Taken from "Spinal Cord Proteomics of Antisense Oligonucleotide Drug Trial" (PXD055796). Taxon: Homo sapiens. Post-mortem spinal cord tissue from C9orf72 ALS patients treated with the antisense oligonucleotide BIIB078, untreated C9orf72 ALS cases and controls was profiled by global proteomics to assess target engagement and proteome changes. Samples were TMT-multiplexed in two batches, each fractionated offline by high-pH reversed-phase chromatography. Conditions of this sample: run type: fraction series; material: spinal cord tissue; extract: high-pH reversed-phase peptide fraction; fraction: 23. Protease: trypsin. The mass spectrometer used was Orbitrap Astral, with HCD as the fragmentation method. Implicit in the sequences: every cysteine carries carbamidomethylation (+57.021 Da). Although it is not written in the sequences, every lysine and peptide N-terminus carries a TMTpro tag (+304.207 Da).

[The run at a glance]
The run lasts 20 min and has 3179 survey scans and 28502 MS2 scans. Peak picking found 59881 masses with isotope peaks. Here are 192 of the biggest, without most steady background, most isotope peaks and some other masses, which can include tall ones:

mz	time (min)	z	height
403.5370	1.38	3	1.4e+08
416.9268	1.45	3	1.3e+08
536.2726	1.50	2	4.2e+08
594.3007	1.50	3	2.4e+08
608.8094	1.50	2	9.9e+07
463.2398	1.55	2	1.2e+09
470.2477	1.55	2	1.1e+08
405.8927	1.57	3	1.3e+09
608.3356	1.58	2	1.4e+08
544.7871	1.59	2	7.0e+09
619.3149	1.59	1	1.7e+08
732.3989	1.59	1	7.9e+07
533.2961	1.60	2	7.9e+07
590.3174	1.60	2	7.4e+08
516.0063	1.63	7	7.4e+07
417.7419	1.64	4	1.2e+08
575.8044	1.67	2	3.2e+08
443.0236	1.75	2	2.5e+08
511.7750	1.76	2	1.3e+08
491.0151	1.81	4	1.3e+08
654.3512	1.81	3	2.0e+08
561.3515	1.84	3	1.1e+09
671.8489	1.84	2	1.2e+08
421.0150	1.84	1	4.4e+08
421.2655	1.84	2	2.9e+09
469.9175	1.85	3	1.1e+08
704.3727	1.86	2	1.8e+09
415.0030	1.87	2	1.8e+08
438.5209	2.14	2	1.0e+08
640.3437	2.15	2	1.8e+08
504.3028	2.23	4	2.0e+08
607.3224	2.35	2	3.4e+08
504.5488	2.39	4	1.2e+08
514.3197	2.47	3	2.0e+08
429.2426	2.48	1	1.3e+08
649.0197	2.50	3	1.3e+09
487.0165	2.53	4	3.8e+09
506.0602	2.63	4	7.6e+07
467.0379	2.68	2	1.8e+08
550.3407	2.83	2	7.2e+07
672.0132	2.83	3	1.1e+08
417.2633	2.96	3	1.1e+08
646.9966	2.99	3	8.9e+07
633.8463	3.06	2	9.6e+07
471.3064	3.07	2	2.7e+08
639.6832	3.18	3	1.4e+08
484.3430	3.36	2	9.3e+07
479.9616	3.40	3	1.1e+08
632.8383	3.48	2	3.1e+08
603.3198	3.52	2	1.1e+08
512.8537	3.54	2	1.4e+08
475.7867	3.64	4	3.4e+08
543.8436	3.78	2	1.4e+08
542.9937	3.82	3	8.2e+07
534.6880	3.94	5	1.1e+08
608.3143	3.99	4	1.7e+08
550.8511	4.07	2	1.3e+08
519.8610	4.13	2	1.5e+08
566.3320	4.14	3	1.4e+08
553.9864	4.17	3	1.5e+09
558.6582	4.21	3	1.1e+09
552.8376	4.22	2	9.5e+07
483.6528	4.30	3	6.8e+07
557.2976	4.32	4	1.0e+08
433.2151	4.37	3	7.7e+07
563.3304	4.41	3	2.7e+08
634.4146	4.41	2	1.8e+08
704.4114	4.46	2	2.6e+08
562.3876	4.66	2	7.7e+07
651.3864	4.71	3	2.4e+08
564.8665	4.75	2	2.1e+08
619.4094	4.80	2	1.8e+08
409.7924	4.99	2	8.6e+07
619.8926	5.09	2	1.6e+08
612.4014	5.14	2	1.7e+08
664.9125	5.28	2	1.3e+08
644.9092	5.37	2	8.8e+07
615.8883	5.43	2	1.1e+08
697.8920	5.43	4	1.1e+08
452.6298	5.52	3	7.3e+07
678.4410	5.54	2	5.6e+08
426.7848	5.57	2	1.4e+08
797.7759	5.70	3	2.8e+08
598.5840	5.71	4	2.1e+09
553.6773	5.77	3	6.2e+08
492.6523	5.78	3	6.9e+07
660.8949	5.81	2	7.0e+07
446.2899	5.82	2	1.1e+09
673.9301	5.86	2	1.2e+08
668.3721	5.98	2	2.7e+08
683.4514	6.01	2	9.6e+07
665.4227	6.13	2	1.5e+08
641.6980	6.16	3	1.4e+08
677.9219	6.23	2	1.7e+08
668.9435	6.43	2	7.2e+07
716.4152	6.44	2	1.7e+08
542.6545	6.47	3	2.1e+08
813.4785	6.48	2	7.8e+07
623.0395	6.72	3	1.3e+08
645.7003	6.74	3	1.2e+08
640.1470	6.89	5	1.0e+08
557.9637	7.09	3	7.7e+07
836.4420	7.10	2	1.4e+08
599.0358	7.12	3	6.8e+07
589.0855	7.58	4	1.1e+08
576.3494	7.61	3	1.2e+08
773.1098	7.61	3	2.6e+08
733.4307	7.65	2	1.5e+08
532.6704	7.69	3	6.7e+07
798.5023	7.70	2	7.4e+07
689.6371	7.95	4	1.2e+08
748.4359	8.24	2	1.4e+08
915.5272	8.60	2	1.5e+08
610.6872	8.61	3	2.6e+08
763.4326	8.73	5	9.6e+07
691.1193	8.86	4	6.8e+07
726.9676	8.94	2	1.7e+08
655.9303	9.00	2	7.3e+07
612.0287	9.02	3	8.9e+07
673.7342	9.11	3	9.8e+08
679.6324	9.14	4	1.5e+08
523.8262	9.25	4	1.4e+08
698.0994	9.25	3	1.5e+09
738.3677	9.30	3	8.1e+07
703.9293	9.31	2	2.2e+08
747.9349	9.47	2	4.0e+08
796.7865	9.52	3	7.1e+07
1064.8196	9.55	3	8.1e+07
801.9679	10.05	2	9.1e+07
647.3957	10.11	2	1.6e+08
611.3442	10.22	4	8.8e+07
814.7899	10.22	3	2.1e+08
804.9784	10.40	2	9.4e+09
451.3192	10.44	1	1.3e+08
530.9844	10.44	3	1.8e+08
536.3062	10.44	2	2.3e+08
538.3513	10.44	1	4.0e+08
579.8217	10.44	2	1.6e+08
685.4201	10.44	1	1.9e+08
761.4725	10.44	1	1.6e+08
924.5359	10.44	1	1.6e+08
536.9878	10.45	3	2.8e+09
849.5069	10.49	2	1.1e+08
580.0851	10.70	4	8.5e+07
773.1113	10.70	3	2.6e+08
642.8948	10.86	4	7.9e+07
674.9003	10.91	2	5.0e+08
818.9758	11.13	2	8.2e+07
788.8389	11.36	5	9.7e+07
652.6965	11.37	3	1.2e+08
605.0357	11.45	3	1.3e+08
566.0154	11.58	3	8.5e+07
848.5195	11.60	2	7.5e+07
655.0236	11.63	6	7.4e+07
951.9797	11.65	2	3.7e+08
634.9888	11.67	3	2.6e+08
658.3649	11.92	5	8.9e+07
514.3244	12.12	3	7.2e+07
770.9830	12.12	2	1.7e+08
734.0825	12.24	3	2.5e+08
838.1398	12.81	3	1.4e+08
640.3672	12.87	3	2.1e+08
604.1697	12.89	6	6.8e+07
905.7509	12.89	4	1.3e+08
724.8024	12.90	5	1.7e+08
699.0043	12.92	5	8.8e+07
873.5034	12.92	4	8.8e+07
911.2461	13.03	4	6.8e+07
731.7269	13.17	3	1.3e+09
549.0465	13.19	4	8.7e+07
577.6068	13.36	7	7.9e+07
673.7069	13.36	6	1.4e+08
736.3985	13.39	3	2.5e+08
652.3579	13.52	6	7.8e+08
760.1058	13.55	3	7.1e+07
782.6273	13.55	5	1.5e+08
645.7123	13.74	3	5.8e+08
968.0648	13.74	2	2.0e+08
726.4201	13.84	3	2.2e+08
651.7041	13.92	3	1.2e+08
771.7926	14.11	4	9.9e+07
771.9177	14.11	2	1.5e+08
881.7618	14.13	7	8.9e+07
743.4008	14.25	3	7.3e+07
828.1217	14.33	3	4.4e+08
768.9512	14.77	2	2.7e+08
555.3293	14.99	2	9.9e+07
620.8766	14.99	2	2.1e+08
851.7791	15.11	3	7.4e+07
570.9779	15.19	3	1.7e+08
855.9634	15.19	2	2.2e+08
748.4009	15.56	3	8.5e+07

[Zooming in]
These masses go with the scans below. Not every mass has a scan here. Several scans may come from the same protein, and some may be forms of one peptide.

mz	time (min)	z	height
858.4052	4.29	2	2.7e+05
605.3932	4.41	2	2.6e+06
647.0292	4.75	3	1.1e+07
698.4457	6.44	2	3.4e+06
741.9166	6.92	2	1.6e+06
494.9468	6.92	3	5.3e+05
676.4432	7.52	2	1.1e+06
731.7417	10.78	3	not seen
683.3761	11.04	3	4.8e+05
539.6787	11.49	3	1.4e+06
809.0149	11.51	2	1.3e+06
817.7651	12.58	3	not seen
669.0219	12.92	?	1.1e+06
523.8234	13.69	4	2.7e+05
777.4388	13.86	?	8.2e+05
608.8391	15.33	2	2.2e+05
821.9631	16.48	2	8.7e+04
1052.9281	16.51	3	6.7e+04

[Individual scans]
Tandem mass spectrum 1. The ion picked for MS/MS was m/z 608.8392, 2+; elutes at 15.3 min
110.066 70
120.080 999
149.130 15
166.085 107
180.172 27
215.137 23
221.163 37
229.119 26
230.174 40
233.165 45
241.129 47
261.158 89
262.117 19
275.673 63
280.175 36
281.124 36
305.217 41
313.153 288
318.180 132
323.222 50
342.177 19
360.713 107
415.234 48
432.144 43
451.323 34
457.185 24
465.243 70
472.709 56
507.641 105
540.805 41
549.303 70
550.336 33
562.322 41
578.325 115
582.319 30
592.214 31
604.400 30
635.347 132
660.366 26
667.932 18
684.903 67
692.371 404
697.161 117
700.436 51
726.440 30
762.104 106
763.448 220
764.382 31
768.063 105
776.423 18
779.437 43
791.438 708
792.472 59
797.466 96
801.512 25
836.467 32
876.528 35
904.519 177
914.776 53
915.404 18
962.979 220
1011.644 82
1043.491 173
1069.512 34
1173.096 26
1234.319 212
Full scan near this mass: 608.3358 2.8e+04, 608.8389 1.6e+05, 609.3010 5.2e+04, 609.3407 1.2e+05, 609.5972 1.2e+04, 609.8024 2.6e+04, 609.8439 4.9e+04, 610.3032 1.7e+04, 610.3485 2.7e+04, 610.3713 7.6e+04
Likeliest peptide: CIGGVIFF
Conf.: 0.99
Source protein: Fructose-bisphosphate aldolase C (ALDOC, P09972)
Fragment matches: imm F (120.080), y(1) (166.085), internal IF-CO (233.165), internal IF (261.158), y(2) (313.153), b(1) (465.243), a(2) (550.336), b(2) (578.325), y(5) (582.319), b(3) (635.347), b(4) (692.371), b(5) (791.438), a(6) (876.528), b(6) (904.519)

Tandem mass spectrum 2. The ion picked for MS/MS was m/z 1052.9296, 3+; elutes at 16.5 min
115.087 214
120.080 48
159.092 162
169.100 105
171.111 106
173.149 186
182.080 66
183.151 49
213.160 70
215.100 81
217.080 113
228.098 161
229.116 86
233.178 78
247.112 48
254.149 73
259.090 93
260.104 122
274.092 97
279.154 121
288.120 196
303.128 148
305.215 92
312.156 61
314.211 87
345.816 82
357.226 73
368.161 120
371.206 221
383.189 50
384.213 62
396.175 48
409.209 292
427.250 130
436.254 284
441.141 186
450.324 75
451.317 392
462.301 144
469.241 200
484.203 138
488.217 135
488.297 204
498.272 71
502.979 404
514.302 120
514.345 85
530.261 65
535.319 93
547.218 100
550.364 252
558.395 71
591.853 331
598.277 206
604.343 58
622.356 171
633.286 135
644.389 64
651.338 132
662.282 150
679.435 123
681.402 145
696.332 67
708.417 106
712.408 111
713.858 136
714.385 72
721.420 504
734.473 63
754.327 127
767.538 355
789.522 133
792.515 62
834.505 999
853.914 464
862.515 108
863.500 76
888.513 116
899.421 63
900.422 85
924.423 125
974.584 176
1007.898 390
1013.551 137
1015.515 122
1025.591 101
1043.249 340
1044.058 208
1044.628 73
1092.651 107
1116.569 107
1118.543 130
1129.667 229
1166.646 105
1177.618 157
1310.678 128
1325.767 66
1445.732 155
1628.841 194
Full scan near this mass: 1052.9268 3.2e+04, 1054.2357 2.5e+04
Likeliest peptide: MVSVLPIFRSEN[+0.9840]AVVDGPFLVEK picked at isotope +1
Conf.: 0.65
Next best: MVSVLPIFRSENAVVDGPFLVEK picked at isotope +2 (prob. 0.20)
Deamidation and a 13C precursor both add about 1 Da.
Source protein: NHL repeat-containing protein 2 (NHLRC2, Q8NBF2)
Fragment matches for the leading candidate: imm F (120.080), intact tag (305.215), b(1) (436.254), y(1) (451.317), b(2) (535.319), b(3)-H2O (604.343), b(3) (622.356), y(3) (679.435), b(4) (721.420), y(4) (792.515), b(5) (834.505), b(7) (1044.628)

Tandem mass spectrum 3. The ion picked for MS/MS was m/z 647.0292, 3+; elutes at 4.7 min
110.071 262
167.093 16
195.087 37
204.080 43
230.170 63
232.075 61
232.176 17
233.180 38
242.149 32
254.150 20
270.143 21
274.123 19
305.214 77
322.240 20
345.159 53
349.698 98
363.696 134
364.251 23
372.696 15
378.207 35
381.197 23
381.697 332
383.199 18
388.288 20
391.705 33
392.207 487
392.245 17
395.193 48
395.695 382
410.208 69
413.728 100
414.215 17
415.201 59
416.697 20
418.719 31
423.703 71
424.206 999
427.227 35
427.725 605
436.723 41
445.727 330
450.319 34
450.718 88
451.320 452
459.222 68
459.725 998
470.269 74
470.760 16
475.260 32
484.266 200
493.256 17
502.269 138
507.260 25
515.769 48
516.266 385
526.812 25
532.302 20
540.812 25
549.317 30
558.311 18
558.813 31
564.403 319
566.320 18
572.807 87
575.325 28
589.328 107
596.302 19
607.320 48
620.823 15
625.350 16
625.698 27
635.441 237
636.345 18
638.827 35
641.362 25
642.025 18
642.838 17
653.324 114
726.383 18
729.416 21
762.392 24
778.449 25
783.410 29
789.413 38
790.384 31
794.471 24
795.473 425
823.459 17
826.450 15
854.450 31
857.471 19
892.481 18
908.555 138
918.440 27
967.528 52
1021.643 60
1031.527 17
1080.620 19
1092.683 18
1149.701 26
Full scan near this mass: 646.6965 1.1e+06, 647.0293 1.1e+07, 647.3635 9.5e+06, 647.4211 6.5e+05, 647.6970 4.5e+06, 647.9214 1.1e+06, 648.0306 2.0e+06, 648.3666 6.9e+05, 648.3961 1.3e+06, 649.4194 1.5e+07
Likeliest peptide: SM[+15.9949]GGHGALICALK
Conf.: 0.99
Source protein: S-formylglutathione hydrolase (ESD, P10768)
Fragment matches: imm H (110.071), internal GH-CO (167.093), internal GH (195.087), internal CA-CO (204.080), internal CA (232.075), internal GAL (242.149), internal IC (274.123), intact tag (305.214), internal ICA (345.159), a(1) (364.251), b(1) (392.245), b(5)++ (395.695), b(6)-H2O++ (415.201), b(6)++ (424.206), b(7)-H2O++ (450.718), y(1) (451.320), b(7)++ (459.725), b(8)-H2O++ (507.260), b(8)++ (516.266), b(3)-CH4SO (532.302), y(2) (564.403), b(9)++ (572.807), b(4)-CH4SO (589.328), b(3) (596.302), prec-CH4SO+++ (625.698), y(3) (635.441), b(4) (653.324), b(5)-CH4SO (726.383), a(5) (762.392), y(4)-NH3 (778.449), b(6)-CH4SO (783.410), b(5) (790.384), y(4) (795.473), y(5) (908.555), b(7) (918.440), b(8)-CH4SO (967.528), y(6) (1021.643), b(8) (1031.527), y(7) (1092.683), y(8) (1149.701)

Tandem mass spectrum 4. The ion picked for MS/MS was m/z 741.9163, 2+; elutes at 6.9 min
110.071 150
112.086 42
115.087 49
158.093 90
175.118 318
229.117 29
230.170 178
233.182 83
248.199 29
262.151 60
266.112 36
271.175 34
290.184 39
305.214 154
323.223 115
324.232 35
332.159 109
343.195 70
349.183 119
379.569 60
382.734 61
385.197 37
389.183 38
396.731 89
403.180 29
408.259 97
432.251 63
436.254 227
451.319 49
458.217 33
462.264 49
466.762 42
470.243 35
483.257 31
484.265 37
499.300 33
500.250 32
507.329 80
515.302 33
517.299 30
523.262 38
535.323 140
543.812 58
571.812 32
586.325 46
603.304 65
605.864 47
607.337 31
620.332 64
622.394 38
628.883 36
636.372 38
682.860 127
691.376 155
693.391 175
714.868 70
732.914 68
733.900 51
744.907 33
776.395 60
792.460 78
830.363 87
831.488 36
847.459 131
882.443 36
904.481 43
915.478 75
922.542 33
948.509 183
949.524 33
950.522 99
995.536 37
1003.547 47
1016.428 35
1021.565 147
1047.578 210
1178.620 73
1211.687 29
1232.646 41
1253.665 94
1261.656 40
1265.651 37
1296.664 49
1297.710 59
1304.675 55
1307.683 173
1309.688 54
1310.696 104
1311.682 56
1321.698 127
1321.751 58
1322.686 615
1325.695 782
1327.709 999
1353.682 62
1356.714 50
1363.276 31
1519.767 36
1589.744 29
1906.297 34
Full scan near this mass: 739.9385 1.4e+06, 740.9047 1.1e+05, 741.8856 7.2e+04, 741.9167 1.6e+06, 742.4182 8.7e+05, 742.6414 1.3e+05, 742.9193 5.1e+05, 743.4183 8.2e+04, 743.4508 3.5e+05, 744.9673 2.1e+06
Likeliest peptide: MVTGVASALSSR
Conf.: 0.99
Source protein: Hemoglobin subunit gamma-2 (HBG2, P69892) (or a close relative)
Fragment matches: imm R-NH3 (112.086), y(1)-NH3 (158.093), y(1) (175.118), y(2) (262.151), intact tag (305.214), y(3)-NH3 (332.159), internal ASAL (343.195), y(3) (349.183), a(1) (408.259), b(1) (436.254), y(4) (462.264), a(2) (507.329), b(2) (535.323), y(6)-NH3 (603.304), y(6) (620.332), b(3) (636.372), y(7) (691.376), b(4) (693.391), prec-H2O++ (732.914), b(5) (792.460), y(9) (847.459), y(10) (948.509), b(7) (950.522), b(8)-H2O (1003.547), b(8) (1021.565), y(11) (1047.578)

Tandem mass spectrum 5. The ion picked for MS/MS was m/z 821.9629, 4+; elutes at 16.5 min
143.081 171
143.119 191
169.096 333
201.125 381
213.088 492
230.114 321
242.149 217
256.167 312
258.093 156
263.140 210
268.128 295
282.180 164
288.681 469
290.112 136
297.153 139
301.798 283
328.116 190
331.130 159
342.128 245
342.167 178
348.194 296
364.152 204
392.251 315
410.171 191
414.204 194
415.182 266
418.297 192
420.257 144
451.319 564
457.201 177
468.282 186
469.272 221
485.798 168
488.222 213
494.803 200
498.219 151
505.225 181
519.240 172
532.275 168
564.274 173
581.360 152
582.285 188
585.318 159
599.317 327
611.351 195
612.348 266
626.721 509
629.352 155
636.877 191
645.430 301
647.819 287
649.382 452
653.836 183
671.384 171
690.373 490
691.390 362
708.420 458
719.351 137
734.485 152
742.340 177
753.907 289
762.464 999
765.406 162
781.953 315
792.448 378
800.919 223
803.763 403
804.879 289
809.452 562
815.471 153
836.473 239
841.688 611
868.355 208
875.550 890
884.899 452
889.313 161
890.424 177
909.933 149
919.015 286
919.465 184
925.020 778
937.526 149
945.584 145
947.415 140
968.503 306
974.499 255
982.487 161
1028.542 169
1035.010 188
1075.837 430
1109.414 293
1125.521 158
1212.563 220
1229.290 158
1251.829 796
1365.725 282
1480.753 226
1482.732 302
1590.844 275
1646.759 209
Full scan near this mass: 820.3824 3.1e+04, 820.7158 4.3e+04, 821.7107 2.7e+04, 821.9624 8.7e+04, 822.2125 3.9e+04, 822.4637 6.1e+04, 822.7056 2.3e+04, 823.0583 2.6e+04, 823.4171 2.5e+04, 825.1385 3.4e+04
Likeliest peptide: SLSGLLPAQTSLEYALLDAVTQQEK picked at isotope +1
Conf.: 0.90
Source protein: NHL repeat-containing protein 2 (NHLRC2, Q8NBF2)
Fragment matches: y(1) (451.319), b(4) (649.382), y(3)-NH3 (691.390), y(3) (708.420), b(5) (762.464), y(4) (836.473), b(6) (875.550), y(5) (937.526)

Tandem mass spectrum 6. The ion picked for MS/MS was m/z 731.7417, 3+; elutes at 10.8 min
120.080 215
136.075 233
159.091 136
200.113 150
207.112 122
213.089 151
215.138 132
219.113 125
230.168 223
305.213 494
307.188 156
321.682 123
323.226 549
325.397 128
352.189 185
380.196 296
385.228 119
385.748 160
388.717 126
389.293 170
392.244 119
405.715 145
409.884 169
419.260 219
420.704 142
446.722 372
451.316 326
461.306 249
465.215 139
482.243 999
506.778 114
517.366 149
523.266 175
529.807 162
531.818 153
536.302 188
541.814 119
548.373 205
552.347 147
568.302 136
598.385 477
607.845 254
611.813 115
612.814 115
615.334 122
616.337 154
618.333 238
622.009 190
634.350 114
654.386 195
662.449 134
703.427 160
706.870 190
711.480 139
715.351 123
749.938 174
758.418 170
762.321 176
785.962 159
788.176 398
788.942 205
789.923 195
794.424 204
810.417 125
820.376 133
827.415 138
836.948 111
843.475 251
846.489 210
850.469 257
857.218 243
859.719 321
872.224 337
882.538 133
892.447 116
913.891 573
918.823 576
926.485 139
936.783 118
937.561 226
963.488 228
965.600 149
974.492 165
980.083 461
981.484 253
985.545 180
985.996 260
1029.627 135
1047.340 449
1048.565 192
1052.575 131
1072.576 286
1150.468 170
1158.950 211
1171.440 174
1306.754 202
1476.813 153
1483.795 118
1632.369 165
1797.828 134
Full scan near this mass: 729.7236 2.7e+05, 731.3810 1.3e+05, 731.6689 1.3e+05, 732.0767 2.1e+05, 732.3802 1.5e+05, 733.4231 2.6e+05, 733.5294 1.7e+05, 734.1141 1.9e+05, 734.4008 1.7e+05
Likeliest peptide: NSQSGNALTAYALFK
Conf.: 0.90
Source protein: Protein FAM210A (FAM210A, Q96ND0)
Fragment matches: imm F (120.080), imm Y (136.075), intact tag (305.213), b(1) (419.260), y(1) (451.316), y(2) (598.385), b(3)-H2O (616.337), b(3) (634.350), y(3) (711.480), b(6) (892.447), b(7) (963.488)

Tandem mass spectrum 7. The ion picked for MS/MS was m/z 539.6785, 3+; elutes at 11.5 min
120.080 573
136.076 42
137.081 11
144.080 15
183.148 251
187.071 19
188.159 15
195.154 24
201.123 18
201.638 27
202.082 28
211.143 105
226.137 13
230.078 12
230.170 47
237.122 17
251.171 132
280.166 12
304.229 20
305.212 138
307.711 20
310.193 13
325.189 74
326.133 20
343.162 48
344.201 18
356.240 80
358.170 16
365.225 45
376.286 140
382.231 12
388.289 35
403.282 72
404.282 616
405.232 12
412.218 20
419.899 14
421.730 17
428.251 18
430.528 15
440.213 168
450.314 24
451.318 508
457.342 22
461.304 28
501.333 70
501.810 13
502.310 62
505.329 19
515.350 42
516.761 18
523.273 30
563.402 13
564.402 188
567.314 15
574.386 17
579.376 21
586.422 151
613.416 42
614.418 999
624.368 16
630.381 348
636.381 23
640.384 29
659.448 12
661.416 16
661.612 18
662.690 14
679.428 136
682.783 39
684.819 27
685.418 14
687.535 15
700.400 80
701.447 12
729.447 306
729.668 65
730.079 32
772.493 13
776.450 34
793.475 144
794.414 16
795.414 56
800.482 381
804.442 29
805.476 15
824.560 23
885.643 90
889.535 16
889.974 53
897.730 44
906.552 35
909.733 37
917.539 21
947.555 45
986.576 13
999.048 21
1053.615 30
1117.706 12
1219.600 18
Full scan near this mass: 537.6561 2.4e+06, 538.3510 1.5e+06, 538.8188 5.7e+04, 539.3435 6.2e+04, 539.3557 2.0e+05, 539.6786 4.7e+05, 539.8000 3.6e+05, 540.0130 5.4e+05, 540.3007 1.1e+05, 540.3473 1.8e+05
Likeliest peptide: VPLPINDLK
Conf.: 0.99
Source protein: Epsilon-sarcoglycan (SGCE, O43556)
Fragment matches: internal PL-CO (183.148), internal ND-CO (202.082), internal PL (211.143), internal ND (230.078), intact tag (305.212), internal PIN (325.189), internal IND (343.162), a(1) (376.286), b(1) (404.282), internal PIND (440.213), y(1) (451.318), b(2) (501.333), y(6)++ (502.310), y(2) (564.402), a(3) (586.422), b(3) (614.418), y(3)-H2O (661.416), y(3) (679.428), y(4)-NH3 (776.450), y(4) (793.475), b(5) (824.560), y(5)-NH3 (889.535), y(5) (906.552), y(6)-NH3 (986.576), b(7) (1053.615)

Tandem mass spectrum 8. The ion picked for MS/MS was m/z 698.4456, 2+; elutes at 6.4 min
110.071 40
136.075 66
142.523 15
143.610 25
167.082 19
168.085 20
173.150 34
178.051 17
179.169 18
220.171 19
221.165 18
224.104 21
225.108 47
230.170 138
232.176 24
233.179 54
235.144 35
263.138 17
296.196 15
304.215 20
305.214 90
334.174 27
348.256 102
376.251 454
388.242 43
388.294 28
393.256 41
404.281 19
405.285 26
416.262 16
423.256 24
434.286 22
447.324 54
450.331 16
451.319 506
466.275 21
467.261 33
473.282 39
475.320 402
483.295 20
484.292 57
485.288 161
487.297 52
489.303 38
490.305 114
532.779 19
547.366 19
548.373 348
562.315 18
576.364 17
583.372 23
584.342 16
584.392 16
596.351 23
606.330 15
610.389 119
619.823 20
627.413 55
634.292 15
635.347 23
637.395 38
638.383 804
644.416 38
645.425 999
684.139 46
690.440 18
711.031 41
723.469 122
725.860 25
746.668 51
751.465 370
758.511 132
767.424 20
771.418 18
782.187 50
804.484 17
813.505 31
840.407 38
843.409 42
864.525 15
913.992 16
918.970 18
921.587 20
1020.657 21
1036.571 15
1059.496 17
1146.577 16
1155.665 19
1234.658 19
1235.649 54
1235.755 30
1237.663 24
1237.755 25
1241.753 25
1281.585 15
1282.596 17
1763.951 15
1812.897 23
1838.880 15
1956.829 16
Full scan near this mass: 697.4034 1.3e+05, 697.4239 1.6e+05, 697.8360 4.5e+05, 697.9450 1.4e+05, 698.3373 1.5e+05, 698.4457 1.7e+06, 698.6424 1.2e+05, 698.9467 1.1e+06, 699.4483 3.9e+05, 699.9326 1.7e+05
Likeliest peptide: AVYLPPK
Conf.: 0.99
Source protein: S-formylglutathione hydrolase (ESD, P10768)
Fragment matches: imm Y (136.075), internal VY-CO (235.144), internal VY (263.138), intact tag (305.214), a(1) (348.256), b(1) (376.251), a(2) (447.324), y(1) (451.319), b(2) (475.320), y(2) (548.373), a(3) (610.389), y(3)-H2O (627.413), b(3) (638.383), y(3) (645.425), a(4) (723.469), b(4) (751.465), y(4) (758.511)

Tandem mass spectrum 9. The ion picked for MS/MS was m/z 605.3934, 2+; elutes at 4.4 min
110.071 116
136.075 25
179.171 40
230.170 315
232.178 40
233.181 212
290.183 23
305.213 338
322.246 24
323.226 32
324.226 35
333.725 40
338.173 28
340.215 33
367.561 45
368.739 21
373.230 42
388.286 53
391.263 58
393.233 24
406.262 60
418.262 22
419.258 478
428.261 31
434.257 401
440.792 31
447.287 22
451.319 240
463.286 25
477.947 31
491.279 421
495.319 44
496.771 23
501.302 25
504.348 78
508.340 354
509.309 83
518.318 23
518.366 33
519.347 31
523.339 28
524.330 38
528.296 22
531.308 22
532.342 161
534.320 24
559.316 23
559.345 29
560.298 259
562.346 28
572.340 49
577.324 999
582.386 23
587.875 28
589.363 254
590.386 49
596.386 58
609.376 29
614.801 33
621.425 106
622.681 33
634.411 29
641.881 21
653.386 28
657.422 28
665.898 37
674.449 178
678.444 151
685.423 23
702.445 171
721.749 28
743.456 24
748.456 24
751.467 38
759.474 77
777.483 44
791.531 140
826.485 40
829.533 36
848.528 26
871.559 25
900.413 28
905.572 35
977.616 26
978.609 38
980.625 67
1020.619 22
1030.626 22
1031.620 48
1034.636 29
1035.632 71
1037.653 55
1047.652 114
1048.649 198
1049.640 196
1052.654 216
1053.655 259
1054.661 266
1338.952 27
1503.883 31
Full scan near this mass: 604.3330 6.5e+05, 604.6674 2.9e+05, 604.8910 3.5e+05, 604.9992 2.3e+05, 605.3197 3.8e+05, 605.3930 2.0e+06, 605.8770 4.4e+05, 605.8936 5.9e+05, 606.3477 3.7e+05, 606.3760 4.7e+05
Likeliest peptide: unidentified

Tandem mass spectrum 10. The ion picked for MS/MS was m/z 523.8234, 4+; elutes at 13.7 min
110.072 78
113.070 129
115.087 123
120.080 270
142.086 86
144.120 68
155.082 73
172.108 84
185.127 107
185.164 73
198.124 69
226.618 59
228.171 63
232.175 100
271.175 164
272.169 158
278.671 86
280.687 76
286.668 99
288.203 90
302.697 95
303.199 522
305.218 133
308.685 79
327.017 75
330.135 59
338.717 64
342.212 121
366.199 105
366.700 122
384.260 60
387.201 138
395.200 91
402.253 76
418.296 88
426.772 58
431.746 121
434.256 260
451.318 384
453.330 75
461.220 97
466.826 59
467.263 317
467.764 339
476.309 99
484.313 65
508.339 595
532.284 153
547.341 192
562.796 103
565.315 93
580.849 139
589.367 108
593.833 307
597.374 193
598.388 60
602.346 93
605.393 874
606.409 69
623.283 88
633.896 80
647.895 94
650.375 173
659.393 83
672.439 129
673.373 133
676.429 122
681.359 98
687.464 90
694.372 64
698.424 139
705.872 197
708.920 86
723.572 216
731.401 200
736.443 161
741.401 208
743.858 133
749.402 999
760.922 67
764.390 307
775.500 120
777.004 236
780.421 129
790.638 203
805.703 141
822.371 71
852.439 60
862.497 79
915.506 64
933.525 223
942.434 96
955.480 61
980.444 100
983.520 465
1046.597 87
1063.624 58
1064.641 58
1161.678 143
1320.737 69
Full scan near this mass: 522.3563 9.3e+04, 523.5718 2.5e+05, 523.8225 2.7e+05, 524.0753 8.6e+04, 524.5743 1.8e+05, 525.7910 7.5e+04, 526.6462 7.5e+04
Likeliest peptide: ELSDIALRIVAPGK picked at isotope +2
Conf.: 0.90
Source protein: Fructose-bisphosphate aldolase C (ALDOC, P09972)
Fragment matches: y(3)++ (303.199), y(4)++ (338.717), b(1) (434.256), y(1) (451.318), y(2) (508.339), b(2) (547.341), y(3) (605.393), y(4)-NH3 (659.393), y(4) (676.429), b(4)-H2O (731.401), b(4) (749.402), y(5) (775.500), b(5) (862.497), b(6)-H2O (915.506), b(6) (933.525), b(7) (1046.597)

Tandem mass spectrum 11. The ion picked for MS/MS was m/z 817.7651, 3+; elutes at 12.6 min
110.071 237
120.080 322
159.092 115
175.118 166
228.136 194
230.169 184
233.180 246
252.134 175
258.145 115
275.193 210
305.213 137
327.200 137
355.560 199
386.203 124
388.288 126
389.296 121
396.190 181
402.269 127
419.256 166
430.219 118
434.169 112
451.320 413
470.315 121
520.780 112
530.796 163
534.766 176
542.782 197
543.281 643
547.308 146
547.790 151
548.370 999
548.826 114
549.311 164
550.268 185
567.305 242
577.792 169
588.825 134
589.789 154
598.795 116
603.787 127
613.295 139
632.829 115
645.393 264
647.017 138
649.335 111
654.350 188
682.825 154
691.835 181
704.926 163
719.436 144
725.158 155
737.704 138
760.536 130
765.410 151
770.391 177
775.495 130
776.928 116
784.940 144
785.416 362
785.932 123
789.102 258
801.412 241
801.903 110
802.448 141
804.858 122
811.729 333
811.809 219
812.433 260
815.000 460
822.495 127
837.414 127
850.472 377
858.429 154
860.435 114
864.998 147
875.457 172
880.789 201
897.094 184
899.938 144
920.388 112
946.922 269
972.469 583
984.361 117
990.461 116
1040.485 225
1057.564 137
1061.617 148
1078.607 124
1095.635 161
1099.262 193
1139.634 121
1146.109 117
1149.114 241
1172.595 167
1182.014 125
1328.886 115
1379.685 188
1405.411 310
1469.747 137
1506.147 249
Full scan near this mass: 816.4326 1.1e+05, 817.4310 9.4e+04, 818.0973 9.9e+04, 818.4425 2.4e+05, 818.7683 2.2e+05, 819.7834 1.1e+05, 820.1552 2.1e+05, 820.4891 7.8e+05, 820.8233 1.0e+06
Likeliest peptide: FDSFGNLSSASAIMGNPK
Conf.: 0.99
Source protein: Hemoglobin subunit gamma-2 (HBG2, P69892) (or a close relative)
Fragment matches: imm F (120.080), intact tag (305.213), y(1) (451.320), y(2) (548.370), b(2) (567.305), y(3)-NH3 (645.393), b(3) (654.350), y(4) (719.436), b(4) (801.412), y(5) (850.472), b(5) (858.429), b(6) (972.469), b(8) (1172.595)

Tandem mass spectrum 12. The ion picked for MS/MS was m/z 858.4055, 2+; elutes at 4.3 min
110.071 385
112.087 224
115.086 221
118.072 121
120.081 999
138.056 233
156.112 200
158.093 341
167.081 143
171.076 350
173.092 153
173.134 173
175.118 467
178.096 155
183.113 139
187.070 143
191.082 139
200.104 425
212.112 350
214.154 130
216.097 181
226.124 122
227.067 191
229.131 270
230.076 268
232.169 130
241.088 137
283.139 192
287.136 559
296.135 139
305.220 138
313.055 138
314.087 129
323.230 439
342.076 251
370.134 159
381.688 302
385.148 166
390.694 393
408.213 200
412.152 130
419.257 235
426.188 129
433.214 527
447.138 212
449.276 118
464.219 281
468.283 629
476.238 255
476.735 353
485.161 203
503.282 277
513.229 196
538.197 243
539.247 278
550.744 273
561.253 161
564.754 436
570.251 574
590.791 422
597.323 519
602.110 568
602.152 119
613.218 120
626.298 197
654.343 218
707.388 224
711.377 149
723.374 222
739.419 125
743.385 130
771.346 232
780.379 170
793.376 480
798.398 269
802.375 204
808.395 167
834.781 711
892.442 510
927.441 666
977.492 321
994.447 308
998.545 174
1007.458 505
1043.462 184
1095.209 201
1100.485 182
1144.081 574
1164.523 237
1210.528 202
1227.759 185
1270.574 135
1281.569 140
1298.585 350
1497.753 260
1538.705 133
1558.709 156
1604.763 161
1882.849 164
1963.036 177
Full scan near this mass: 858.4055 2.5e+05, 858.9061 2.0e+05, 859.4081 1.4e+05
Likeliest peptide: YEGSGEDGGAAAQSL
Conf.: 0.60
Source protein: Fructose-bisphosphate aldolase C (ALDOC, P09972), if the peptide is right
Fragment matches: b(1) (468.283), b(2) (597.323), b(3) (654.343), b(5) (798.398), b(6) (927.441), b(11) (1298.585)

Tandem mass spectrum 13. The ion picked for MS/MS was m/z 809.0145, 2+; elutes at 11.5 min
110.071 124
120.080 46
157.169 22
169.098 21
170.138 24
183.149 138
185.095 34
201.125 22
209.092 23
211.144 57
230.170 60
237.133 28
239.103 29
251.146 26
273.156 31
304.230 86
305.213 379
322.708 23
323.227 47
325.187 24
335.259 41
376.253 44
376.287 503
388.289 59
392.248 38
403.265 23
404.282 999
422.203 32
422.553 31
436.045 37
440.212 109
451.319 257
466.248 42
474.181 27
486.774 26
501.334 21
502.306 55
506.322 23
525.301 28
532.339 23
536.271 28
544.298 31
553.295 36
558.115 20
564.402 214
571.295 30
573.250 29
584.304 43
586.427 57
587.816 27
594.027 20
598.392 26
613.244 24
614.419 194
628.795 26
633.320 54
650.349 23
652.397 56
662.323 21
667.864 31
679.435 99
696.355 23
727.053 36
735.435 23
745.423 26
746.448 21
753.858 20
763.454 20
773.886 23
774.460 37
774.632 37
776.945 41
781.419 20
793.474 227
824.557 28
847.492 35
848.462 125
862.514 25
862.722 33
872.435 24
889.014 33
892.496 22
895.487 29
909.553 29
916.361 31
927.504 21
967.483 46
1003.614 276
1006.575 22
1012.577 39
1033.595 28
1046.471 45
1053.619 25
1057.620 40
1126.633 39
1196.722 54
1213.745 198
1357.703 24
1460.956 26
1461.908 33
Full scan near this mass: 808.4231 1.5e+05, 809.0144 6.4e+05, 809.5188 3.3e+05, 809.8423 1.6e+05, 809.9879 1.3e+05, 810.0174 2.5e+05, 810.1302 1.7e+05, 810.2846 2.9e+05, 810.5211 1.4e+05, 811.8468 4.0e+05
The same neutral mass as scan 7, at another charge and at about the same time. The peaks in common include that scan's b(3), b(5), b(7), y(1), y(2), y(3), y(4) and y(6)++.
Likeliest peptide: VPLPINDLK
Conf.: 0.99
Source protein: Epsilon-sarcoglycan (SGCE, O43556)
Fragment matches: internal PL-CO (183.149), internal PL (211.144), intact tag (305.213), internal PIN (325.187), a(1) (376.287), b(1) (404.282), internal PIND (440.212), y(1) (451.319), b(2) (501.334), y(6)++ (502.306), internal PINDL (553.295), y(2) (564.402), a(3) (586.427), b(3) (614.419), internal PLPIND (650.349), y(3) (679.435), y(4) (793.474), b(5) (824.557), y(6) (1003.614), b(7) (1053.619), y(8)-NH3 (1196.722), y(8) (1213.745)

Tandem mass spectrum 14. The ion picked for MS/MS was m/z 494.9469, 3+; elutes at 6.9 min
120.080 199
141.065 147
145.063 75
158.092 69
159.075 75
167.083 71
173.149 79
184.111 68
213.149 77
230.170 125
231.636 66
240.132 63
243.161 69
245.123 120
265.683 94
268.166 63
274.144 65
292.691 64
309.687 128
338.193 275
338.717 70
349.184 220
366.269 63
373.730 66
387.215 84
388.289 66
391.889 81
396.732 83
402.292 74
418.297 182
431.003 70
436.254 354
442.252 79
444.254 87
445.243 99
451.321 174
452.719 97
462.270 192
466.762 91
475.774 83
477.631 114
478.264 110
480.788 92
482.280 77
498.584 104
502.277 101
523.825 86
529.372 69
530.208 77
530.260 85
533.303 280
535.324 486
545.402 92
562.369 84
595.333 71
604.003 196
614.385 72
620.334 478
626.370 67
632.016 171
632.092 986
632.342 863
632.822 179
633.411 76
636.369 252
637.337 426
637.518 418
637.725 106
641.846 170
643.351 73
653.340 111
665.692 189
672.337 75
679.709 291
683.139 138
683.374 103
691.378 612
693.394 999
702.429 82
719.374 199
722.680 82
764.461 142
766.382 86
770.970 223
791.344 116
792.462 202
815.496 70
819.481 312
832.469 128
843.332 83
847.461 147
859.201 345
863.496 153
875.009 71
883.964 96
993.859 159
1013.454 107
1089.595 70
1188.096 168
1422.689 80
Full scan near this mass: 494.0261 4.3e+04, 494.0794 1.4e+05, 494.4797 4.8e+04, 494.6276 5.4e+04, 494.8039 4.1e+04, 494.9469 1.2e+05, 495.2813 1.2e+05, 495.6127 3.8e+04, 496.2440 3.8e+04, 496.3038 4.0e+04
The same neutral mass as scan 4, in a different charge state and at about the same time. Recurring here: scan 4's b(3), b(4), b(5), y(3), y(4), y(6), y(7) and y(9).
Likeliest peptide: MVTGVASALSSR
Conf.: 0.99
Source protein: Hemoglobin subunit gamma-2 (HBG2, P69892) (or a close relative)
Fragment matches: y(1)-NH3 (158.092), y(4)++ (231.636), y(2)-NH3 (245.123), y(3) (349.184), y(8)-NH3++ (387.215), b(1) (436.254), y(4)-H2O (444.254), y(4)-NH3 (445.243), y(4) (462.270), y(5) (533.303), b(2) (535.324), y(6) (620.334), b(3) (636.369), y(7) (691.378), b(4) (693.394), a(5) (764.461), b(5) (792.462), y(9) (847.461), b(6) (863.496)

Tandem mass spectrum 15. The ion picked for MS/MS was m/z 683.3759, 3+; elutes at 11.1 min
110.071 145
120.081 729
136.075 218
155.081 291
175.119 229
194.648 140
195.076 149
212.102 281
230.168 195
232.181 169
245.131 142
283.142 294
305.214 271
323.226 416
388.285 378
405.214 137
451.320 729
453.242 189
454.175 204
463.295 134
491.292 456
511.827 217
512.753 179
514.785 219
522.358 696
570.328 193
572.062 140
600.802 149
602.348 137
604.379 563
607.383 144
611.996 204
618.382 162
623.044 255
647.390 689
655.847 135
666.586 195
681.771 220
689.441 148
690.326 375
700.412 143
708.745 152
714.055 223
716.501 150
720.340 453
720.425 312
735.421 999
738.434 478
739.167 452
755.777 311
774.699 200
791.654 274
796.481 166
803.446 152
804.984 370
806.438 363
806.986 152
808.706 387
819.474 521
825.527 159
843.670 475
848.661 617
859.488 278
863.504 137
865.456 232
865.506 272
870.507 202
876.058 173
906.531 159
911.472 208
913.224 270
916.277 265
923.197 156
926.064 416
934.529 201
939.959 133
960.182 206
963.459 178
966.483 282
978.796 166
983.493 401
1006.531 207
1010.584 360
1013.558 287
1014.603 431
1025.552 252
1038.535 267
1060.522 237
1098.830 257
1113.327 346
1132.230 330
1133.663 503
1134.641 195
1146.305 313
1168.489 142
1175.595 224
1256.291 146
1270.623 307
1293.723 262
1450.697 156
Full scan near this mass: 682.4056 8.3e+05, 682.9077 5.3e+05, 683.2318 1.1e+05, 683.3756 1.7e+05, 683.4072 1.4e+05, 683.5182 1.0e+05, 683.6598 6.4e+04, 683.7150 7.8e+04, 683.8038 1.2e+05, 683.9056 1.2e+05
Likeliest peptide: WLMATQQFESAK
Conf.: 0.99
Source protein: Solute carrier family 22 member 23 (SLC22A23, A1A5C7)
Fragment matches: imm F (120.081), intact tag (305.214), y(1) (451.320), a(1) (463.295), b(1) (491.292), y(2) (522.358), b(2) (604.379), y(4)-H2O (720.425), b(3) (735.421), y(4) (738.434), y(6) (1013.558)

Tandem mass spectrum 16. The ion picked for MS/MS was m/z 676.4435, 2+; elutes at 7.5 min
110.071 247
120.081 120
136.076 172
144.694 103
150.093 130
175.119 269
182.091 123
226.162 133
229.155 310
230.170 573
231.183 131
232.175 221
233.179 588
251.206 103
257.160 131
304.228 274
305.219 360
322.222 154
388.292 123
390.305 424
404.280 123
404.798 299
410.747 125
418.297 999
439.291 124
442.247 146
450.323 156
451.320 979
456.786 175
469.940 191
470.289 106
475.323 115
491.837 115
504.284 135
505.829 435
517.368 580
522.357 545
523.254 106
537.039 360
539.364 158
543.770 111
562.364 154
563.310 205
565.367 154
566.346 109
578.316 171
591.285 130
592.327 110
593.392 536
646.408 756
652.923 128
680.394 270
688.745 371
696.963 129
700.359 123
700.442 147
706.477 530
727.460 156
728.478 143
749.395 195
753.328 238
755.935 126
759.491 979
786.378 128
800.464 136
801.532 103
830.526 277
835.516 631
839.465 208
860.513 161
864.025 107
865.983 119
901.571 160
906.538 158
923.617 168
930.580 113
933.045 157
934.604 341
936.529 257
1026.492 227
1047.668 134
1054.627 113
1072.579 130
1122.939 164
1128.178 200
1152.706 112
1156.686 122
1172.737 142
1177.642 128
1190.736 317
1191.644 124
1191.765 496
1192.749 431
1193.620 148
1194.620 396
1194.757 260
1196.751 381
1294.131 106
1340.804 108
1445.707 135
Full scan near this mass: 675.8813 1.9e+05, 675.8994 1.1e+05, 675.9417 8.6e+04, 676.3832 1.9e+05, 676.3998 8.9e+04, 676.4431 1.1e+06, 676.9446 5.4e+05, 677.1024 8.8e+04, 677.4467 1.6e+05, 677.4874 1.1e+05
Likeliest peptide: LVEIAAK
Conf.: 0.99
Source protein: Peroxisomal acyl-coenzyme A oxidase 1 (ACOX1, Q15067)
Fragment matches: a(1) (390.305), b(1) (418.297), y(1) (451.320), b(2) (517.368), y(2) (522.357), y(3) (593.392), b(3) (646.408), y(4) (706.477), b(4) (759.491), b(5) (830.526), y(5) (835.516), b(6) (901.571)

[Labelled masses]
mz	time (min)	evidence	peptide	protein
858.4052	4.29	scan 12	YEGSGEDGGAAAQSL (uncertain)	ALDOC, if the peptide is right
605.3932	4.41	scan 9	unknown	-
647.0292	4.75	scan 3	SM[+15.9949]GGHGALICALK	ESD
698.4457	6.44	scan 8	AVYLPPK	ESD
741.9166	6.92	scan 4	MVTGVASALSSR	HBG2 (or a close relative)
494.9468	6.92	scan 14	MVTGVASALSSR	HBG2 (or a close relative)
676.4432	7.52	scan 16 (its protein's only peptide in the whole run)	LVEIAAK	ACOX1 (rests on one peptide)
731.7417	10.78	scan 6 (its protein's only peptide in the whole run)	NSQSGNALTAYALFK	FAM210A (rests on one peptide)
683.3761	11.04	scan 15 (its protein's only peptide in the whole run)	WLMATQQFESAK	SLC22A23 (rests on one peptide)
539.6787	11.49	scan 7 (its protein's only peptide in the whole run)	VPLPINDLK	SGCE (rests on one peptide)
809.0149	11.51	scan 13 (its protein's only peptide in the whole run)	VPLPINDLK	SGCE (rests on one peptide)
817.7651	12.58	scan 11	FDSFGNLSSASAIMGNPK	HBG2 (or a close relative)
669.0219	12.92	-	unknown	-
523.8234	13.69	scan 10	ELSDIALRIVAPGK picked at isotope +2	ALDOC
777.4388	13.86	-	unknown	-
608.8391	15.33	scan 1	CIGGVIFF	ALDOC
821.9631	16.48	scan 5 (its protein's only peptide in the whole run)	SLSGLLPAQTSLEYALLDAVTQQEK picked at isotope +1	NHLRC2 (rests on one peptide)
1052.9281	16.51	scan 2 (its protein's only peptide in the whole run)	MVSVLPIFRSEN[+0.9840]AVVDGPFLVEK picked at isotope +1 (uncertain)	NHLRC2 (rests on one peptide)

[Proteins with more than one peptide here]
- Scans 1 and 10: 2 peptides of Fructose-bisphosphate aldolase C (ALDOC, P09972). These scans cover residues 15-28 and 73-80 of its 364 residues. Scan 12 may belong here too.
- Scans 2 and 5: 2 peptides of NHL repeat-containing protein 2 (NHLRC2, Q8NBF2). These scans cover residues 10-34 and 565-587 of its 726 residues.
- Scans 3 and 8: 2 peptides of S-formylglutathione hydrolase (ESD, P10768). These scans cover residues 33-39 and 149-161 of its 282 residues.
- Scans 4, 11 and 14: 2 peptides of Hemoglobin subunit gamma-2 (HBG2, P69892). These scans cover residues 43-60 and 134-145 of its 147 residues. 1 of the peptides could also come from a close relative.